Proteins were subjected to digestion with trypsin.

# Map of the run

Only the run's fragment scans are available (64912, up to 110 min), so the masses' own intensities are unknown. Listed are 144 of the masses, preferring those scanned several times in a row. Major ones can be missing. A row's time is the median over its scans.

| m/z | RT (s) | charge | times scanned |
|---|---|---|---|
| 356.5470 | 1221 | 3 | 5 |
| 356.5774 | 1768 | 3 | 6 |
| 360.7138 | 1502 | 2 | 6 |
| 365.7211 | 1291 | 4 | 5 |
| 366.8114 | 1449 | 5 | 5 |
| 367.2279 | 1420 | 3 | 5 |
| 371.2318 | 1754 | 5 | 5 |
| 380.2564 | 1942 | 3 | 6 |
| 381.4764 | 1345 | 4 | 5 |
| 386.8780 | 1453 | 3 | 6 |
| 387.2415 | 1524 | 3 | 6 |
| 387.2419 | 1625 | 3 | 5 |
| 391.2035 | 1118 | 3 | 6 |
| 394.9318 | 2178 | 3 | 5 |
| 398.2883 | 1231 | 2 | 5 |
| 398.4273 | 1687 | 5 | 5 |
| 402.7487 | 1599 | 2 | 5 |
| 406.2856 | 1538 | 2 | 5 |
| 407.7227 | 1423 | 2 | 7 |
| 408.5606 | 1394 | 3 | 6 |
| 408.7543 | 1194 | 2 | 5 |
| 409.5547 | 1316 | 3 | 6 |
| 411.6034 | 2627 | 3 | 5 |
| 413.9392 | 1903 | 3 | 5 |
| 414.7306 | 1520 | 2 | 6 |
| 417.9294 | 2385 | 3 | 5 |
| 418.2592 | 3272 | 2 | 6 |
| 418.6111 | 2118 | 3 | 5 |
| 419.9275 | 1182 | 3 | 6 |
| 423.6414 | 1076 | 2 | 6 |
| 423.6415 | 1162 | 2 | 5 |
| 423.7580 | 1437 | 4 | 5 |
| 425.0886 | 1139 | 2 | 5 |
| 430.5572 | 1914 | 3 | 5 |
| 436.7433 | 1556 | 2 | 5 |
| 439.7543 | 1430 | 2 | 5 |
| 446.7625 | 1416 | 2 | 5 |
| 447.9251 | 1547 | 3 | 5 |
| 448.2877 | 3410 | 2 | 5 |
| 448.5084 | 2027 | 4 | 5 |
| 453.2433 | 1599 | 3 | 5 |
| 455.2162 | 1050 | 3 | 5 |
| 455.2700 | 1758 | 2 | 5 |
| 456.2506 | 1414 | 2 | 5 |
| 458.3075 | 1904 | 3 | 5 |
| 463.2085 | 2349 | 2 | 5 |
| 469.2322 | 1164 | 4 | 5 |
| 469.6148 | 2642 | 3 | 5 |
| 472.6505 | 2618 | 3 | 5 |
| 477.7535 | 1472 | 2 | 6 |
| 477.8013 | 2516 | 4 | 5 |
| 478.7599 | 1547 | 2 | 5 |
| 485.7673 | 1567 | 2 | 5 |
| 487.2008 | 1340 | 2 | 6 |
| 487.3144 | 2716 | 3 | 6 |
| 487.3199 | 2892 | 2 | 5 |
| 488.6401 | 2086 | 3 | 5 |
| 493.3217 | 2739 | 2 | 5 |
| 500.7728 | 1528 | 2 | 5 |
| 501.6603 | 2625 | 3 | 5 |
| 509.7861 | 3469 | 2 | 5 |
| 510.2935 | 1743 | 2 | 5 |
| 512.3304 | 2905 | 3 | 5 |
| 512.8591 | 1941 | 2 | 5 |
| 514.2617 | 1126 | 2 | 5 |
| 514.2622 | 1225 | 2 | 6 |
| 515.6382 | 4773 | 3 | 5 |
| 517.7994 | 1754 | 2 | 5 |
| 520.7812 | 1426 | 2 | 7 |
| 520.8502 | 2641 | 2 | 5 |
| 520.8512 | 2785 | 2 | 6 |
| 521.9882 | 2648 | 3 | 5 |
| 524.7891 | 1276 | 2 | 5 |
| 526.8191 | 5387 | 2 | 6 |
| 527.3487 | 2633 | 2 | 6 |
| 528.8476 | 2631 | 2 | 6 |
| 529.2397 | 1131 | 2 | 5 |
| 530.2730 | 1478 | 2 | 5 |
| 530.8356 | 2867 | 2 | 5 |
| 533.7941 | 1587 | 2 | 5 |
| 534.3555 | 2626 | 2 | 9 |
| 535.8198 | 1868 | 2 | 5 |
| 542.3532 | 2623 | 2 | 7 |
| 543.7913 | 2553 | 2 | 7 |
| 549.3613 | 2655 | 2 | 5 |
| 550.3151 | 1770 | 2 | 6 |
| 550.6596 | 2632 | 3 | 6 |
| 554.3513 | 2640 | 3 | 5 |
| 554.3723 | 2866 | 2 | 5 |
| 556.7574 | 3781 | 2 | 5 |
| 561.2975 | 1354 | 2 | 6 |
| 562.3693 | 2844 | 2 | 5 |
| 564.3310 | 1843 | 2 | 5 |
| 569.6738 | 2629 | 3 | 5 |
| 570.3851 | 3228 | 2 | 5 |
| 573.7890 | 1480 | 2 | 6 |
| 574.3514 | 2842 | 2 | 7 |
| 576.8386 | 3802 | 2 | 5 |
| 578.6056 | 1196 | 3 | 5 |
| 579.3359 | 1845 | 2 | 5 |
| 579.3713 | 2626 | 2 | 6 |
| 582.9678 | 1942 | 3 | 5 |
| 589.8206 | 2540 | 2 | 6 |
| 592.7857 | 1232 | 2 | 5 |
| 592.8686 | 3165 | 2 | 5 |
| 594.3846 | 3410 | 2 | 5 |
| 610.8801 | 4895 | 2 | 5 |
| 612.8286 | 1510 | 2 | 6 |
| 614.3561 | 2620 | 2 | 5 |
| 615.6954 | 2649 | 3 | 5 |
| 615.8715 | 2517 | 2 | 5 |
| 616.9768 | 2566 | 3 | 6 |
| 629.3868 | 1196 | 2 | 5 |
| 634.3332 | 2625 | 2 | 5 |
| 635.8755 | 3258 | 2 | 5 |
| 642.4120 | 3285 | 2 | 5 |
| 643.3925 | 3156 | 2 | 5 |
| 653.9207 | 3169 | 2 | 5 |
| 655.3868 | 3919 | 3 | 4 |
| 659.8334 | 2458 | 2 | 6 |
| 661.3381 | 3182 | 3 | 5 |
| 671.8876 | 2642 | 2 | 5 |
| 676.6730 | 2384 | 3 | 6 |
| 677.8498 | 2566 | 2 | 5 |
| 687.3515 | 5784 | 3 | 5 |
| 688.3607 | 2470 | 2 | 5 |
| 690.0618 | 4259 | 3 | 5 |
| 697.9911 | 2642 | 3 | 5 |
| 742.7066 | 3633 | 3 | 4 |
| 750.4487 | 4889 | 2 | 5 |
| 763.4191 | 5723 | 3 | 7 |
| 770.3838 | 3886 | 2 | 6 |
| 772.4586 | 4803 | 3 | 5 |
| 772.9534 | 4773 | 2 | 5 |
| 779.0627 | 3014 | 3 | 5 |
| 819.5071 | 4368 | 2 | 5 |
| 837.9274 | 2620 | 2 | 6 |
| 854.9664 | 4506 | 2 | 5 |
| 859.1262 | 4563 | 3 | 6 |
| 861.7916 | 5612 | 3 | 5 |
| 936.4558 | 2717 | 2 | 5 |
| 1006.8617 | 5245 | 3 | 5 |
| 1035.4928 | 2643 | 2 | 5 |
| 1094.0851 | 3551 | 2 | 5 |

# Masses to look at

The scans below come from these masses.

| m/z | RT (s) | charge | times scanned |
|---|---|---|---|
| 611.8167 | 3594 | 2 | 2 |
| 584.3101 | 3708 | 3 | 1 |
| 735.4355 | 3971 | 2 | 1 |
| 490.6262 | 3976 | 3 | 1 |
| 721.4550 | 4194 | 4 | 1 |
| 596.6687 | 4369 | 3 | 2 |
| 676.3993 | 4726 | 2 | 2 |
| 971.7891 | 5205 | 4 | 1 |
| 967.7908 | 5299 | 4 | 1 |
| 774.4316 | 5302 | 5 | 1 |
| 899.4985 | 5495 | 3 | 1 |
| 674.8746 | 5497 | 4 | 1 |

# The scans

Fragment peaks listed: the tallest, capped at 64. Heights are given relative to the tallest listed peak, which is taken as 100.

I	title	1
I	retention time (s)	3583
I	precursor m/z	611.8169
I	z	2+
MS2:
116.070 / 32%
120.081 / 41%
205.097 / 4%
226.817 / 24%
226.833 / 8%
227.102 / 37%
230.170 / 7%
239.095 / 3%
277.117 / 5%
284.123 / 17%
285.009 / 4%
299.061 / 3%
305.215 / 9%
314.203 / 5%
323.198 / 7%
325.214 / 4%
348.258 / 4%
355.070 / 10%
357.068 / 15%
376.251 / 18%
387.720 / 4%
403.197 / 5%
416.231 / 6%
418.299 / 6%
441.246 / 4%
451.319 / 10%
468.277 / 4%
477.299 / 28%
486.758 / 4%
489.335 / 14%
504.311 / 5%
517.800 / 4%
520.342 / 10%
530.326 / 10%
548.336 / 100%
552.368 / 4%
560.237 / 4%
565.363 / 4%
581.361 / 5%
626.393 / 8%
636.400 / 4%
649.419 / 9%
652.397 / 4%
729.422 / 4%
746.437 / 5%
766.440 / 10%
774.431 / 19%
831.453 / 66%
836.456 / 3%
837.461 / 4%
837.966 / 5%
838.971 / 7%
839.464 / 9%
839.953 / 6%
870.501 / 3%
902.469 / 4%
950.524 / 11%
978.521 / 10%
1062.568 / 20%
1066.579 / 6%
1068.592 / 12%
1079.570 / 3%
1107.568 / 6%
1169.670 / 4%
Labelled peaks: y1 +P at 116.07, b1 +[TMTpro]-A at 376.25, b2 +T at 477.30, b3 +A at 548.34, b5 +PE at 774.43, b6 +G at 831.45, b7 +F at 978.52, b8 +E at 1107.57, y2-H2O at 227.10, y5-H2O at 560.24, b3-H2O at 530.33, a1 at 348.26, a3 at 520.34, a5 at 746.44, a7 at 950.52, a8 at 1079.57, internal-GF at 205.10, internal-FE at 277.12, internal-PEG at 284.12, immonium F at 120.08, cleaved tag at 305.22
Suggested sequence: [TMTpro]-ATAPEGFEP (confidence 99%)

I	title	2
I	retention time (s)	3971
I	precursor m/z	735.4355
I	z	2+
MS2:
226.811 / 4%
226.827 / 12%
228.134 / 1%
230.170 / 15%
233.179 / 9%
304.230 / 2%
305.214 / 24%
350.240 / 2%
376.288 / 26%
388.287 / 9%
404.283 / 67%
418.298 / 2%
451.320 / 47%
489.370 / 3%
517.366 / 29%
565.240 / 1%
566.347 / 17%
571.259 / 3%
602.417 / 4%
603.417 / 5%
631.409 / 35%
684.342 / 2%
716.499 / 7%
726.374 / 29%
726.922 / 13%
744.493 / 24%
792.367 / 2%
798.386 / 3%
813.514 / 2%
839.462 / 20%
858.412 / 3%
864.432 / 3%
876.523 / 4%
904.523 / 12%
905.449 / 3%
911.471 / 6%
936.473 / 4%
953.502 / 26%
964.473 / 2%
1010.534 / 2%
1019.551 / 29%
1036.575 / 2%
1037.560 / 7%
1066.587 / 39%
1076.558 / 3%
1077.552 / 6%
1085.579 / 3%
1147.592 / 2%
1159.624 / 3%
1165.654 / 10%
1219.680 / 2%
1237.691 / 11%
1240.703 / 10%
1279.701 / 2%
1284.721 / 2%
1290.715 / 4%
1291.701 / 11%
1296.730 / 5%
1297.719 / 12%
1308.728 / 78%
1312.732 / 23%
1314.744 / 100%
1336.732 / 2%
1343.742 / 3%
Labelled peaks: y1 +K[TMTpro] at 451.32, y2 +D at 566.35, y3 +C[Carbamidomethyl] at 726.37, y4 +L at 839.46, y5 +N at 953.50, y6 +L at 1066.59, b1 +[TMTpro]-V at 404.28, b2 +L at 517.37, b3 +N at 631.41, b4 +L at 744.49, b5 +C[Carbamidomethyl] at 904.52, b6 +D at 1019.55, y5-NH3 at 936.47, a1 at 376.29, a2 at 489.37, a3 at 603.42, a4 at 716.50, a5 at 876.52, prec-NH3++ at 726.92, internal-LN at 228.13, cleaved tag at 305.21
Suggested sequence: [TMTpro]-VLNLC[Carbamidomethyl]DK[TMTpro] (confidence 99%)

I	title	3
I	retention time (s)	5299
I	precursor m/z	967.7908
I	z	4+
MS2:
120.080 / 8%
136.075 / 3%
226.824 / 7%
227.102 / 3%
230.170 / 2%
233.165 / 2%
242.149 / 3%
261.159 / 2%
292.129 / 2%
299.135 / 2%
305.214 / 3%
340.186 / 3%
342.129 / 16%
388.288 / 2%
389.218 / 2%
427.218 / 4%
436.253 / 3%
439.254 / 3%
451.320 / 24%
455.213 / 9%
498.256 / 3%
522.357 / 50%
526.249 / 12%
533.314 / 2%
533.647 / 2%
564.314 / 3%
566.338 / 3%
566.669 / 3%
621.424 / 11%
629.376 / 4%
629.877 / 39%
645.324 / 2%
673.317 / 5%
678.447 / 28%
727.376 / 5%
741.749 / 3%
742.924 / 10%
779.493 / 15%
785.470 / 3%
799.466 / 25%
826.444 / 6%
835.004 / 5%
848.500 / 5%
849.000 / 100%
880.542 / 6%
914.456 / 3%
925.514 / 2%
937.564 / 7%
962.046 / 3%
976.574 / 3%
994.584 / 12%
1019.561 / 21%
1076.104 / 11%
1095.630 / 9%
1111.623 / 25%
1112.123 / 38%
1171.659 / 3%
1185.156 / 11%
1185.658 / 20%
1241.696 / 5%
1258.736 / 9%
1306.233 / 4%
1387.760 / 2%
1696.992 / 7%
Labelled peaks: y1 +K[TMTpro] at 451.32, y2 +A at 522.36, y3 +V at 621.42, y4 +G at 678.45, y5 +T at 779.49, y6 +T at 880.54, y7 +G at 937.56, y8 +G at 994.58, y9 +T at 1095.63, b1 +[TMTpro]-M at 436.25, b2 +Q at 564.31, b3 +Y at 727.38, b4 +V at 826.44, b5 +K[TMTpro] at 1258.74, b5++ at 629.88, b7++ +PE at 742.92, b8++ +L at 799.47, b9 +V at 1696.99, b9++ at 849.00, b11++ +PE at 962.05, b12++ +D at 1019.56, b13++ +L at 1076.10, b14++ +A at 1111.62, b15++ +F at 1185.16, b16++ +L at 1241.70, y8-H2O at 976.57, internal-PE at 227.10, internal-FL-CO at 233.17, internal-LQ at 242.15, internal-FL at 261.16, internal-QY at 292.13, internal-PEL at 340.19, internal-PED at 342.13, internal-FLQ at 389.22, internal-PELV at 439.25, internal-PEDL at 455.21, internal-PEDLA at 526.25, internal-PEDLAF at 673.32, immonium F at 120.08, immonium Y at 136.08, cleaved tag at 305.21, b14++ isotope at 1112.12, b15++ isotope at 1185.66
Suggested sequence: [TMTpro]-MQYVK[TMTpro]PELVPEDLAFLQYTGGTTGVAK[TMTpro] (confidence 99%)

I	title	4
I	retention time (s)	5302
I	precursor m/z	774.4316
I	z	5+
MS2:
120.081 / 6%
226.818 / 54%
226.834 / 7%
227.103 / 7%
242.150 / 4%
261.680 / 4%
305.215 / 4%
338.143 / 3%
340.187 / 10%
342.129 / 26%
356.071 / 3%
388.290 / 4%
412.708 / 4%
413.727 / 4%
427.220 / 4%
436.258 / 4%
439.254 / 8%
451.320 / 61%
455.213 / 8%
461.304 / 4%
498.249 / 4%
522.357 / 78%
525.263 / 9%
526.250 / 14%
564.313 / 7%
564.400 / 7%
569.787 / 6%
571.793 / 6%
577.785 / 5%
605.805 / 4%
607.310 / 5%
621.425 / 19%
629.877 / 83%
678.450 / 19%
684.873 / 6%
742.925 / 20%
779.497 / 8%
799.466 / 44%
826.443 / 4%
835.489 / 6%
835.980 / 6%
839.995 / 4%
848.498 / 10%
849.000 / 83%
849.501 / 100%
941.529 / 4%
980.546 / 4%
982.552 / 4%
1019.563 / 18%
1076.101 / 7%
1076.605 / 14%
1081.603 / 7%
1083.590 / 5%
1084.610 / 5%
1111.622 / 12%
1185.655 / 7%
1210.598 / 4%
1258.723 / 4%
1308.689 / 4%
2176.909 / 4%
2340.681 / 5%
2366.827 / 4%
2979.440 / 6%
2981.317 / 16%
The same neutral mass as scan 3, at another charge and at about the same time. Shared peaks include scan 3's b12++, b13++, b14++, y1, y2, y3, y4 and y5.
Labelled peaks: y1 +K[TMTpro] at 451.32, y2 +A at 522.36, y2++ at 261.68, y3 +V at 621.43, y4 +G at 678.45, y5 +T at 779.50, b1 +[TMTpro]-M at 436.26, b2 +Q at 564.31, b4 +YV at 826.44, b5++ +K[TMTpro] at 629.88, b7++ +PE at 742.93, b8++ +L at 799.47, b9++ +V at 849.00, b12++ +PED at 1019.56, b13++ +L at 1076.10, b14++ +A at 1111.62, y11-H2O++ at 684.87, b9-H2O++ at 840.00, internal-PE at 227.10, internal-LQ at 242.15, internal-PEL at 340.19, internal-PED at 342.13, internal-PELV at 439.25, internal-PEDL at 455.21, internal-PEDLA at 526.25, immonium F at 120.08, cleaved tag at 305.22, b9++ isotope at 849.50, b13++ isotope at 1076.61
Suggested sequence: [TMTpro]-MQYVK[TMTpro]PELVPEDLAFLQYTGGTTGVAK[TMTpro] (confidence 99%)

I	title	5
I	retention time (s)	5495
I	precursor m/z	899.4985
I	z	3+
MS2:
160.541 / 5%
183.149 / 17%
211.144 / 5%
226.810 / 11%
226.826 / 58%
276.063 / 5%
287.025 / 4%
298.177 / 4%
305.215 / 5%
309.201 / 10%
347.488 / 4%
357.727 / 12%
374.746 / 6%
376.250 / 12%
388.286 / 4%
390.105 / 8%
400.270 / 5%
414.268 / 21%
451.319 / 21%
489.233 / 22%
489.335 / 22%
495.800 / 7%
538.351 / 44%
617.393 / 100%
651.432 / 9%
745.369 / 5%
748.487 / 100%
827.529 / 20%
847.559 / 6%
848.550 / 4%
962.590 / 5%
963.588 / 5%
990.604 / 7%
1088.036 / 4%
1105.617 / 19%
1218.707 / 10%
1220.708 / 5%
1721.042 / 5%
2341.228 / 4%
Labelled peaks: y1 +K[TMTpro] at 451.32, y2 +S at 538.35, y3 +I at 651.43, y4 +P at 748.49, y4++ at 374.75, y5 +V at 847.56, y6 +D at 962.59, b1 +[TMTpro]-A at 376.25, b2 +L at 489.34, b3 +Q at 617.39, b5 +PI at 827.53, b7 +YD at 1105.62, b8 +L at 1218.71, internal-PI-CO at 183.15, internal-PI at 211.14, internal-C[Carbamidomethyl]D at 276.06, internal-PIS at 298.18, internal-NC[Carbamidomethyl]D at 390.11, internal-PIYD at 489.23, cleaved tag at 305.22, y6 isotope at 963.59
Suggested sequence: [TMTpro]-ALQPIYDLLENC[Carbamidomethyl]DVPISK[TMTpro] (confidence 99%)

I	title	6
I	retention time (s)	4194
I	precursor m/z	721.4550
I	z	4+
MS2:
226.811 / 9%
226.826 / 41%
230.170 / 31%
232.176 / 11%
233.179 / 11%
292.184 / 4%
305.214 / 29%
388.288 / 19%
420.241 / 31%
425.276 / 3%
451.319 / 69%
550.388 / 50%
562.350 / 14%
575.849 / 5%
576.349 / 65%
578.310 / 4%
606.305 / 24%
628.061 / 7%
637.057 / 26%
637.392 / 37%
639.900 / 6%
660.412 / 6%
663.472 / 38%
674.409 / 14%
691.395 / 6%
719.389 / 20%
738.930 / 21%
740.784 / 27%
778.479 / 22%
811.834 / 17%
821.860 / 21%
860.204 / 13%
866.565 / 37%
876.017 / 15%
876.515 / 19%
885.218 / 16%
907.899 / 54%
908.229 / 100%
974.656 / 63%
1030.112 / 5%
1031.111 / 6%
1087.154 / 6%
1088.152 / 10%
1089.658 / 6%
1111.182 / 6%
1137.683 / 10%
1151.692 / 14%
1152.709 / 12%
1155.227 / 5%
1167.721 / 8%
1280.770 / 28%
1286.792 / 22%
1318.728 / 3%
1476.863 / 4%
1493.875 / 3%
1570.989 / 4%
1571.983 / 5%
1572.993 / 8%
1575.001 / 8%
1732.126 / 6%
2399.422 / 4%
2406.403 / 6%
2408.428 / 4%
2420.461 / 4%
Labelled peaks: y1 +K[TMTpro] at 451.32, y2 +V at 550.39, y3 +L at 663.47, y6 +PTL at 974.66, y10 at 1732.13, y10++ at 866.57, y14+++ at 821.86, b1 +[TMTpro]-D at 420.24, b3 +GE at 606.31, b4 +I at 719.39, b5 +K[TMTpro] at 1151.69, b5++ at 576.35, b7++ +PV at 674.41, b8 +E at 1476.86, b8++ at 738.93, b9+++ +K[TMTpro] at 637.06, b12+++ +PTL at 740.78, b13+++ +L at 778.48, a3 at 578.31, a4 at 691.40, internal-PTLL at 425.28, internal-EK[TMTpro] at 562.35, cleaved tag at 305.21, b9+++ isotope at 637.39
Suggested sequence: [TMTpro]-DGEIK[TMTpro]PVEK[TMTpro]PTLLVK[TMTpro] (confidence 99%)

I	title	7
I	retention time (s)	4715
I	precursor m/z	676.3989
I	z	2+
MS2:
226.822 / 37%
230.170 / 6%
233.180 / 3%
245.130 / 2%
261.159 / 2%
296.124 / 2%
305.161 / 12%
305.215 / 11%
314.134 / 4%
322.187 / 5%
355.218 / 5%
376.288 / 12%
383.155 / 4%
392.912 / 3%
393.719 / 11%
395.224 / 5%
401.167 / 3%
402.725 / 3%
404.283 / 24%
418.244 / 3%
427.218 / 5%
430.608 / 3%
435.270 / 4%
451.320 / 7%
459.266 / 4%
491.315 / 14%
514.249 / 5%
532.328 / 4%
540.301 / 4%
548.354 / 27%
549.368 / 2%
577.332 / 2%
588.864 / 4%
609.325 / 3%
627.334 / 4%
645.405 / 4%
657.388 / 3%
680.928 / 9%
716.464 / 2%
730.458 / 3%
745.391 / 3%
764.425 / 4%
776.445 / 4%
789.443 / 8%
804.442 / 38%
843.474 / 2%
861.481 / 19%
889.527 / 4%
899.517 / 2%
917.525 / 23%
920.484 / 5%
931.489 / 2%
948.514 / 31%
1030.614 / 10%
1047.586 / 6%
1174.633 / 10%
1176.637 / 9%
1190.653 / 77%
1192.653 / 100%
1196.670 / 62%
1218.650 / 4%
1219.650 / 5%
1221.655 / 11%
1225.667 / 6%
Labelled peaks: y2 +FR at 322.19, y3 +L at 435.27, y4 +L at 548.35, y6 +SE at 764.43, y7 +P at 861.48, y8 +S at 948.51, b1 +[TMTpro]-V at 404.28, b2 +S at 491.32, b5 +PSE at 804.44, b6 +L at 917.53, b7 +L at 1030.61, y2-NH3 at 305.16, y3-NH3 at 418.24, y7-H2O at 843.47, y8-NH3 at 931.49, b4-H2O at 657.39, b6-H2O at 899.52, a1 at 376.29, a5 at 776.45, a6 at 889.53, internal-PSE-H2O at 296.12, internal-PSE at 314.13, internal-SPSE at 401.17, internal-PSEL at 427.22, internal-PSELL at 540.30, cleaved tag at 305.22
Suggested sequence: [TMTpro]-VSPSELLFR (confidence 99%)

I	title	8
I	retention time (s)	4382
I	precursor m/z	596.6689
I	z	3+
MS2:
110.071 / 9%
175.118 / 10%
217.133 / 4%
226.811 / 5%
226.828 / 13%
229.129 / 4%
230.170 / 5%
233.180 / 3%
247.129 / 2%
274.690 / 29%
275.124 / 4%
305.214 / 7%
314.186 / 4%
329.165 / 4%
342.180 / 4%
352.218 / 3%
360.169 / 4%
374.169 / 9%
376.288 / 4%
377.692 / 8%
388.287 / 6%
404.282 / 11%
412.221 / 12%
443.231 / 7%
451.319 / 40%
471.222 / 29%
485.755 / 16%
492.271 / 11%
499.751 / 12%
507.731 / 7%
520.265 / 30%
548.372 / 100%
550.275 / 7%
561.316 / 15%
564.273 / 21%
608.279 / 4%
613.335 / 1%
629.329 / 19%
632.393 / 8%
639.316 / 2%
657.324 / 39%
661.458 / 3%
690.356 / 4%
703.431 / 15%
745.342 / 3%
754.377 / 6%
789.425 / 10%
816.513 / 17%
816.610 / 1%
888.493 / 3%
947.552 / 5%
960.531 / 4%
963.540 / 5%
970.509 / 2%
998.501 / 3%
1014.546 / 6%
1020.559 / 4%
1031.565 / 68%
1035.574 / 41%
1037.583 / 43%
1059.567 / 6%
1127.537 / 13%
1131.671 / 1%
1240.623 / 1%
Labelled peaks: y1 +K[TMTpro] at 451.32, y2 +P at 548.37, y2++ at 274.69, y3 +I at 661.46, b5 at 998.50, b5++ at 499.75, b6 +E at 1127.54, b6++ at 564.27, b7 +I at 1240.62, y8-NH3++ at 690.36, a5 at 970.51, cleaved tag at 305.21
Suggested sequence: [TMTpro]-SWC[Trioxidation]LREIPK[TMTpro] (confidence 80%)

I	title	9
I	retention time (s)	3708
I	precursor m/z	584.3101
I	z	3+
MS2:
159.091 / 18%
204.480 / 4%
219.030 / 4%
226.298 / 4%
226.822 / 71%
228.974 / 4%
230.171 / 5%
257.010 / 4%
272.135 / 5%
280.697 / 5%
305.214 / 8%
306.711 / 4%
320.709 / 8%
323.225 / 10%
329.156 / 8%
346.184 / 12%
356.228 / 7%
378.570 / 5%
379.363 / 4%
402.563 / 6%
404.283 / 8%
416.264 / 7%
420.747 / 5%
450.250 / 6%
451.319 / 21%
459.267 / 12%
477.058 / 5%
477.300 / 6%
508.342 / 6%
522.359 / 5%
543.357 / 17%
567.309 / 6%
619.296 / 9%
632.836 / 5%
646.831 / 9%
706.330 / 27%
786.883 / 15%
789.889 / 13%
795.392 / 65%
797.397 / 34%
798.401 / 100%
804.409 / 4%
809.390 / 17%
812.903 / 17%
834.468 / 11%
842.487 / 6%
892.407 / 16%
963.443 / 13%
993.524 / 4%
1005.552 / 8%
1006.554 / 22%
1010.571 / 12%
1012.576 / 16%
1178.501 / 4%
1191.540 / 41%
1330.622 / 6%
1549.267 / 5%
Labelled peaks: y4 at 346.18, y5 +L at 459.27, y6 +C[Carbamidomethyl] at 619.30, y7 +S at 706.33, y8 +W at 892.41, y9 +A at 963.44, y11 +PM at 1191.54, b1 +[TMTpro]-V at 404.28, b2++ +R at 280.70, b8++ at 646.83, y3-NH3 at 272.14, y4-NH3 at 329.16, y12-NH3 at 1330.62, b2-NH3 at 543.36, b3-NH3++ at 320.71, b5-NH3 at 842.49, immonium W at 159.09, cleaved tag at 305.21
Suggested sequence: [TMTpro]-VRPMAWSC[Carbamidomethyl]LGGGR (confidence 99%)

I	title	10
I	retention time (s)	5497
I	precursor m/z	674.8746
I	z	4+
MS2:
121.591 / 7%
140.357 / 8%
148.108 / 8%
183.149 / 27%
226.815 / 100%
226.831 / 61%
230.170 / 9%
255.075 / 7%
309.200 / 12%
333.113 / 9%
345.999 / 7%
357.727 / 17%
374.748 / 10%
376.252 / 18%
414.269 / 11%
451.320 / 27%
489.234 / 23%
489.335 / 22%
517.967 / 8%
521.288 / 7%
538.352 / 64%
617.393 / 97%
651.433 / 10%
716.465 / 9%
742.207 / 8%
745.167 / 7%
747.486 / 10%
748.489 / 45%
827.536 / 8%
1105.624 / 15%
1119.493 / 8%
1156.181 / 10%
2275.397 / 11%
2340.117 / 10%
The same neutral mass as scan 5, in a different charge state and at about the same time. Shared peaks include that scan's b3, b5, b7, y1, y2, y3, y4 and y4++.
Labelled peaks: y1 +K[TMTpro] at 451.32, y2 +S at 538.35, y3 +I at 651.43, y4 +P at 748.49, y4++ at 374.75, b1 +[TMTpro]-A at 376.25, b2 +L at 489.34, b3 +Q at 617.39, b5 +PI at 827.54, b7 +YD at 1105.62, internal-PIYD at 489.23
Suggested sequence: [TMTpro]-ALQPIYDLLENC[Carbamidomethyl]DVPISK[TMTpro] (confidence 99%)

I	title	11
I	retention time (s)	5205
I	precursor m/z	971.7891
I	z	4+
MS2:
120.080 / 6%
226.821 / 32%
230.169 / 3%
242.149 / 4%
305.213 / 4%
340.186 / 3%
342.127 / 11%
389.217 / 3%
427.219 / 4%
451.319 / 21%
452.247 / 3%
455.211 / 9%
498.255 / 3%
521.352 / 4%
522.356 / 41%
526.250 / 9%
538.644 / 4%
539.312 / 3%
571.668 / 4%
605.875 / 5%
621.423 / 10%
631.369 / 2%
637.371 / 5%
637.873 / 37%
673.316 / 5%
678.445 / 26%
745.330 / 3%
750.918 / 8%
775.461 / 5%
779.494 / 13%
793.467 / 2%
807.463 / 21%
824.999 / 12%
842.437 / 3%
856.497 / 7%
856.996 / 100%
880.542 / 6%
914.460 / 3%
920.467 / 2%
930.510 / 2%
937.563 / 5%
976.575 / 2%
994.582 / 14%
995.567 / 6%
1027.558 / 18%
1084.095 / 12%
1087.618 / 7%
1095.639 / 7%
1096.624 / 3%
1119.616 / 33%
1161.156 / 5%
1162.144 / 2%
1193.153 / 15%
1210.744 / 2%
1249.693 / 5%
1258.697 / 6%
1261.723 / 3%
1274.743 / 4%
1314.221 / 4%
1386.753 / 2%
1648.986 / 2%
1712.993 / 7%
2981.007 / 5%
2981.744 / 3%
Compared with scan 3, this peptide measures about 15.99 Da heavier. Shared peaks include scan 3's y2, y3, y4, y5, y6, y7, y8 and y9. Shifted by that mass, divided by the ion's charge: that scan's b1 to 452.25, b4 to 842.44, b5 to 1274.74, b5++ to 637.87, b7++ to 750.92.
Labelled peaks: y1 +K[TMTpro] at 451.32, y2 +A at 522.36, y3 +V at 621.42, y4 +G at 678.45, y5 +T at 779.49, y6 +T at 880.54, y7 +G at 937.56, y8 +G at 994.58, y9 +T at 1095.64, y10 +Y at 1258.70, y11 +Q at 1386.75, b1 +[TMTpro]-M[Oxidation] at 452.25, b4 +QYV at 842.44, b5 +K[TMTpro] at 1274.74, b5++ at 637.87, b7++ +PE at 750.92, b8++ +L at 807.46, b9 +V at 1712.99, b9++ at 857.00, b12++ +PED at 1027.56, b13++ +L at 1084.10, b14++ +A at 1119.62, b15++ +F at 1193.15, b16++ +L at 1249.69, y8-H2O at 976.58, y9-H2O++ at 539.31, b5-CH4SO at 1210.74, b9-CH4SO at 1648.99, internal-LQ at 242.15, internal-PEL at 340.19, internal-PED at 342.13, internal-FLQ at 389.22, internal-PEDL at 455.21, internal-PEDLA at 526.25, internal-PEDLAF at 673.32, immonium F at 120.08, cleaved tag at 305.21
Suggested sequence: [TMTpro]-M[Oxidation]QYVK[TMTpro]PELVPEDLAFLQYTGGTTGVAK[TMTpro] (confidence 99%)

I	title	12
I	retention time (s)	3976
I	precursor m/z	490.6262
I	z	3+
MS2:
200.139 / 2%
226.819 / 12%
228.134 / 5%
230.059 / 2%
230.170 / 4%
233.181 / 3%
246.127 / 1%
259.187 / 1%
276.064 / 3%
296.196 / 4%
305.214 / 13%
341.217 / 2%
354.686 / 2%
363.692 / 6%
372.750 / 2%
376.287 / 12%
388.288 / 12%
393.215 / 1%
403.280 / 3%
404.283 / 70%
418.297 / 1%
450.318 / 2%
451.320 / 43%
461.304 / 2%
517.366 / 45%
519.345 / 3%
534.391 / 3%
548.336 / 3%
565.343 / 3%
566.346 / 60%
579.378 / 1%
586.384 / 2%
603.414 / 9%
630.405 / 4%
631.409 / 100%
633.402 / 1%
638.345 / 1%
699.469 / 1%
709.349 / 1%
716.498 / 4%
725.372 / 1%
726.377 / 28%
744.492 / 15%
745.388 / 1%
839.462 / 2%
Same neutral mass as scan 2, at another charge and at about the same time. Recurring here: scan 2's b1, b2, b3, b4, y1, y2, y3 and y4.
Labelled peaks: y1 +K[TMTpro] at 451.32, y2 +D at 566.35, y3 +C[Carbamidomethyl] at 726.38, y3++ at 363.69, y4 +L at 839.46, b1 +[TMTpro]-V at 404.28, b2 +L at 517.37, b3 +N at 631.41, b4 +L at 744.49, y2-H2O at 548.34, y3-NH3 at 709.35, y3-H2O++ at 354.69, a1 at 376.29, a3 at 603.41, a4 at 716.50, internal-LN-CO at 200.14, internal-LN at 228.13, internal-C[Carbamidomethyl]D at 276.06, internal-LNL at 341.22, cleaved tag at 305.21
Suggested sequence: [TMTpro]-VLNLC[Carbamidomethyl]DK[TMTpro] (confidence 99%)

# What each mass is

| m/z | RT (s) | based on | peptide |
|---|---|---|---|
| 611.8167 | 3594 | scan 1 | [TMTpro]-ATAPEGFEP |
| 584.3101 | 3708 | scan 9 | [TMTpro]-VRPMAWSC[Carbamidomethyl]LGGGR |
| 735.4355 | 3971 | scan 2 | [TMTpro]-VLNLC[Carbamidomethyl]DK[TMTpro] |
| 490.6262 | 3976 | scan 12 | [TMTpro]-VLNLC[Carbamidomethyl]DK[TMTpro] |
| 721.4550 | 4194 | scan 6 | [TMTpro]-DGEIK[TMTpro]PVEK[TMTpro]PTLLVK[TMTpro] |
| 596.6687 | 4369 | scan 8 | [TMTpro]-SWC[Trioxidation]LREIPK[TMTpro] (uncertain) |
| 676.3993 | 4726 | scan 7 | [TMTpro]-VSPSELLFR |
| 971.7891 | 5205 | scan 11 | [TMTpro]-M[Oxidation]QYVK[TMTpro]PELVPEDLAFLQYTGGTTGVAK[TMTpro] |
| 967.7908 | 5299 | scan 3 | [TMTpro]-MQYVK[TMTpro]PELVPEDLAFLQYTGGTTGVAK[TMTpro] |
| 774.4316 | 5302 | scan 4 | [TMTpro]-MQYVK[TMTpro]PELVPEDLAFLQYTGGTTGVAK[TMTpro] |
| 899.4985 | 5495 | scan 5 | [TMTpro]-ALQPIYDLLENC[Carbamidomethyl]DVPISK[TMTpro] |
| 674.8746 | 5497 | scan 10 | [TMTpro]-ALQPIYDLLENC[Carbamidomethyl]DVPISK[TMTpro] |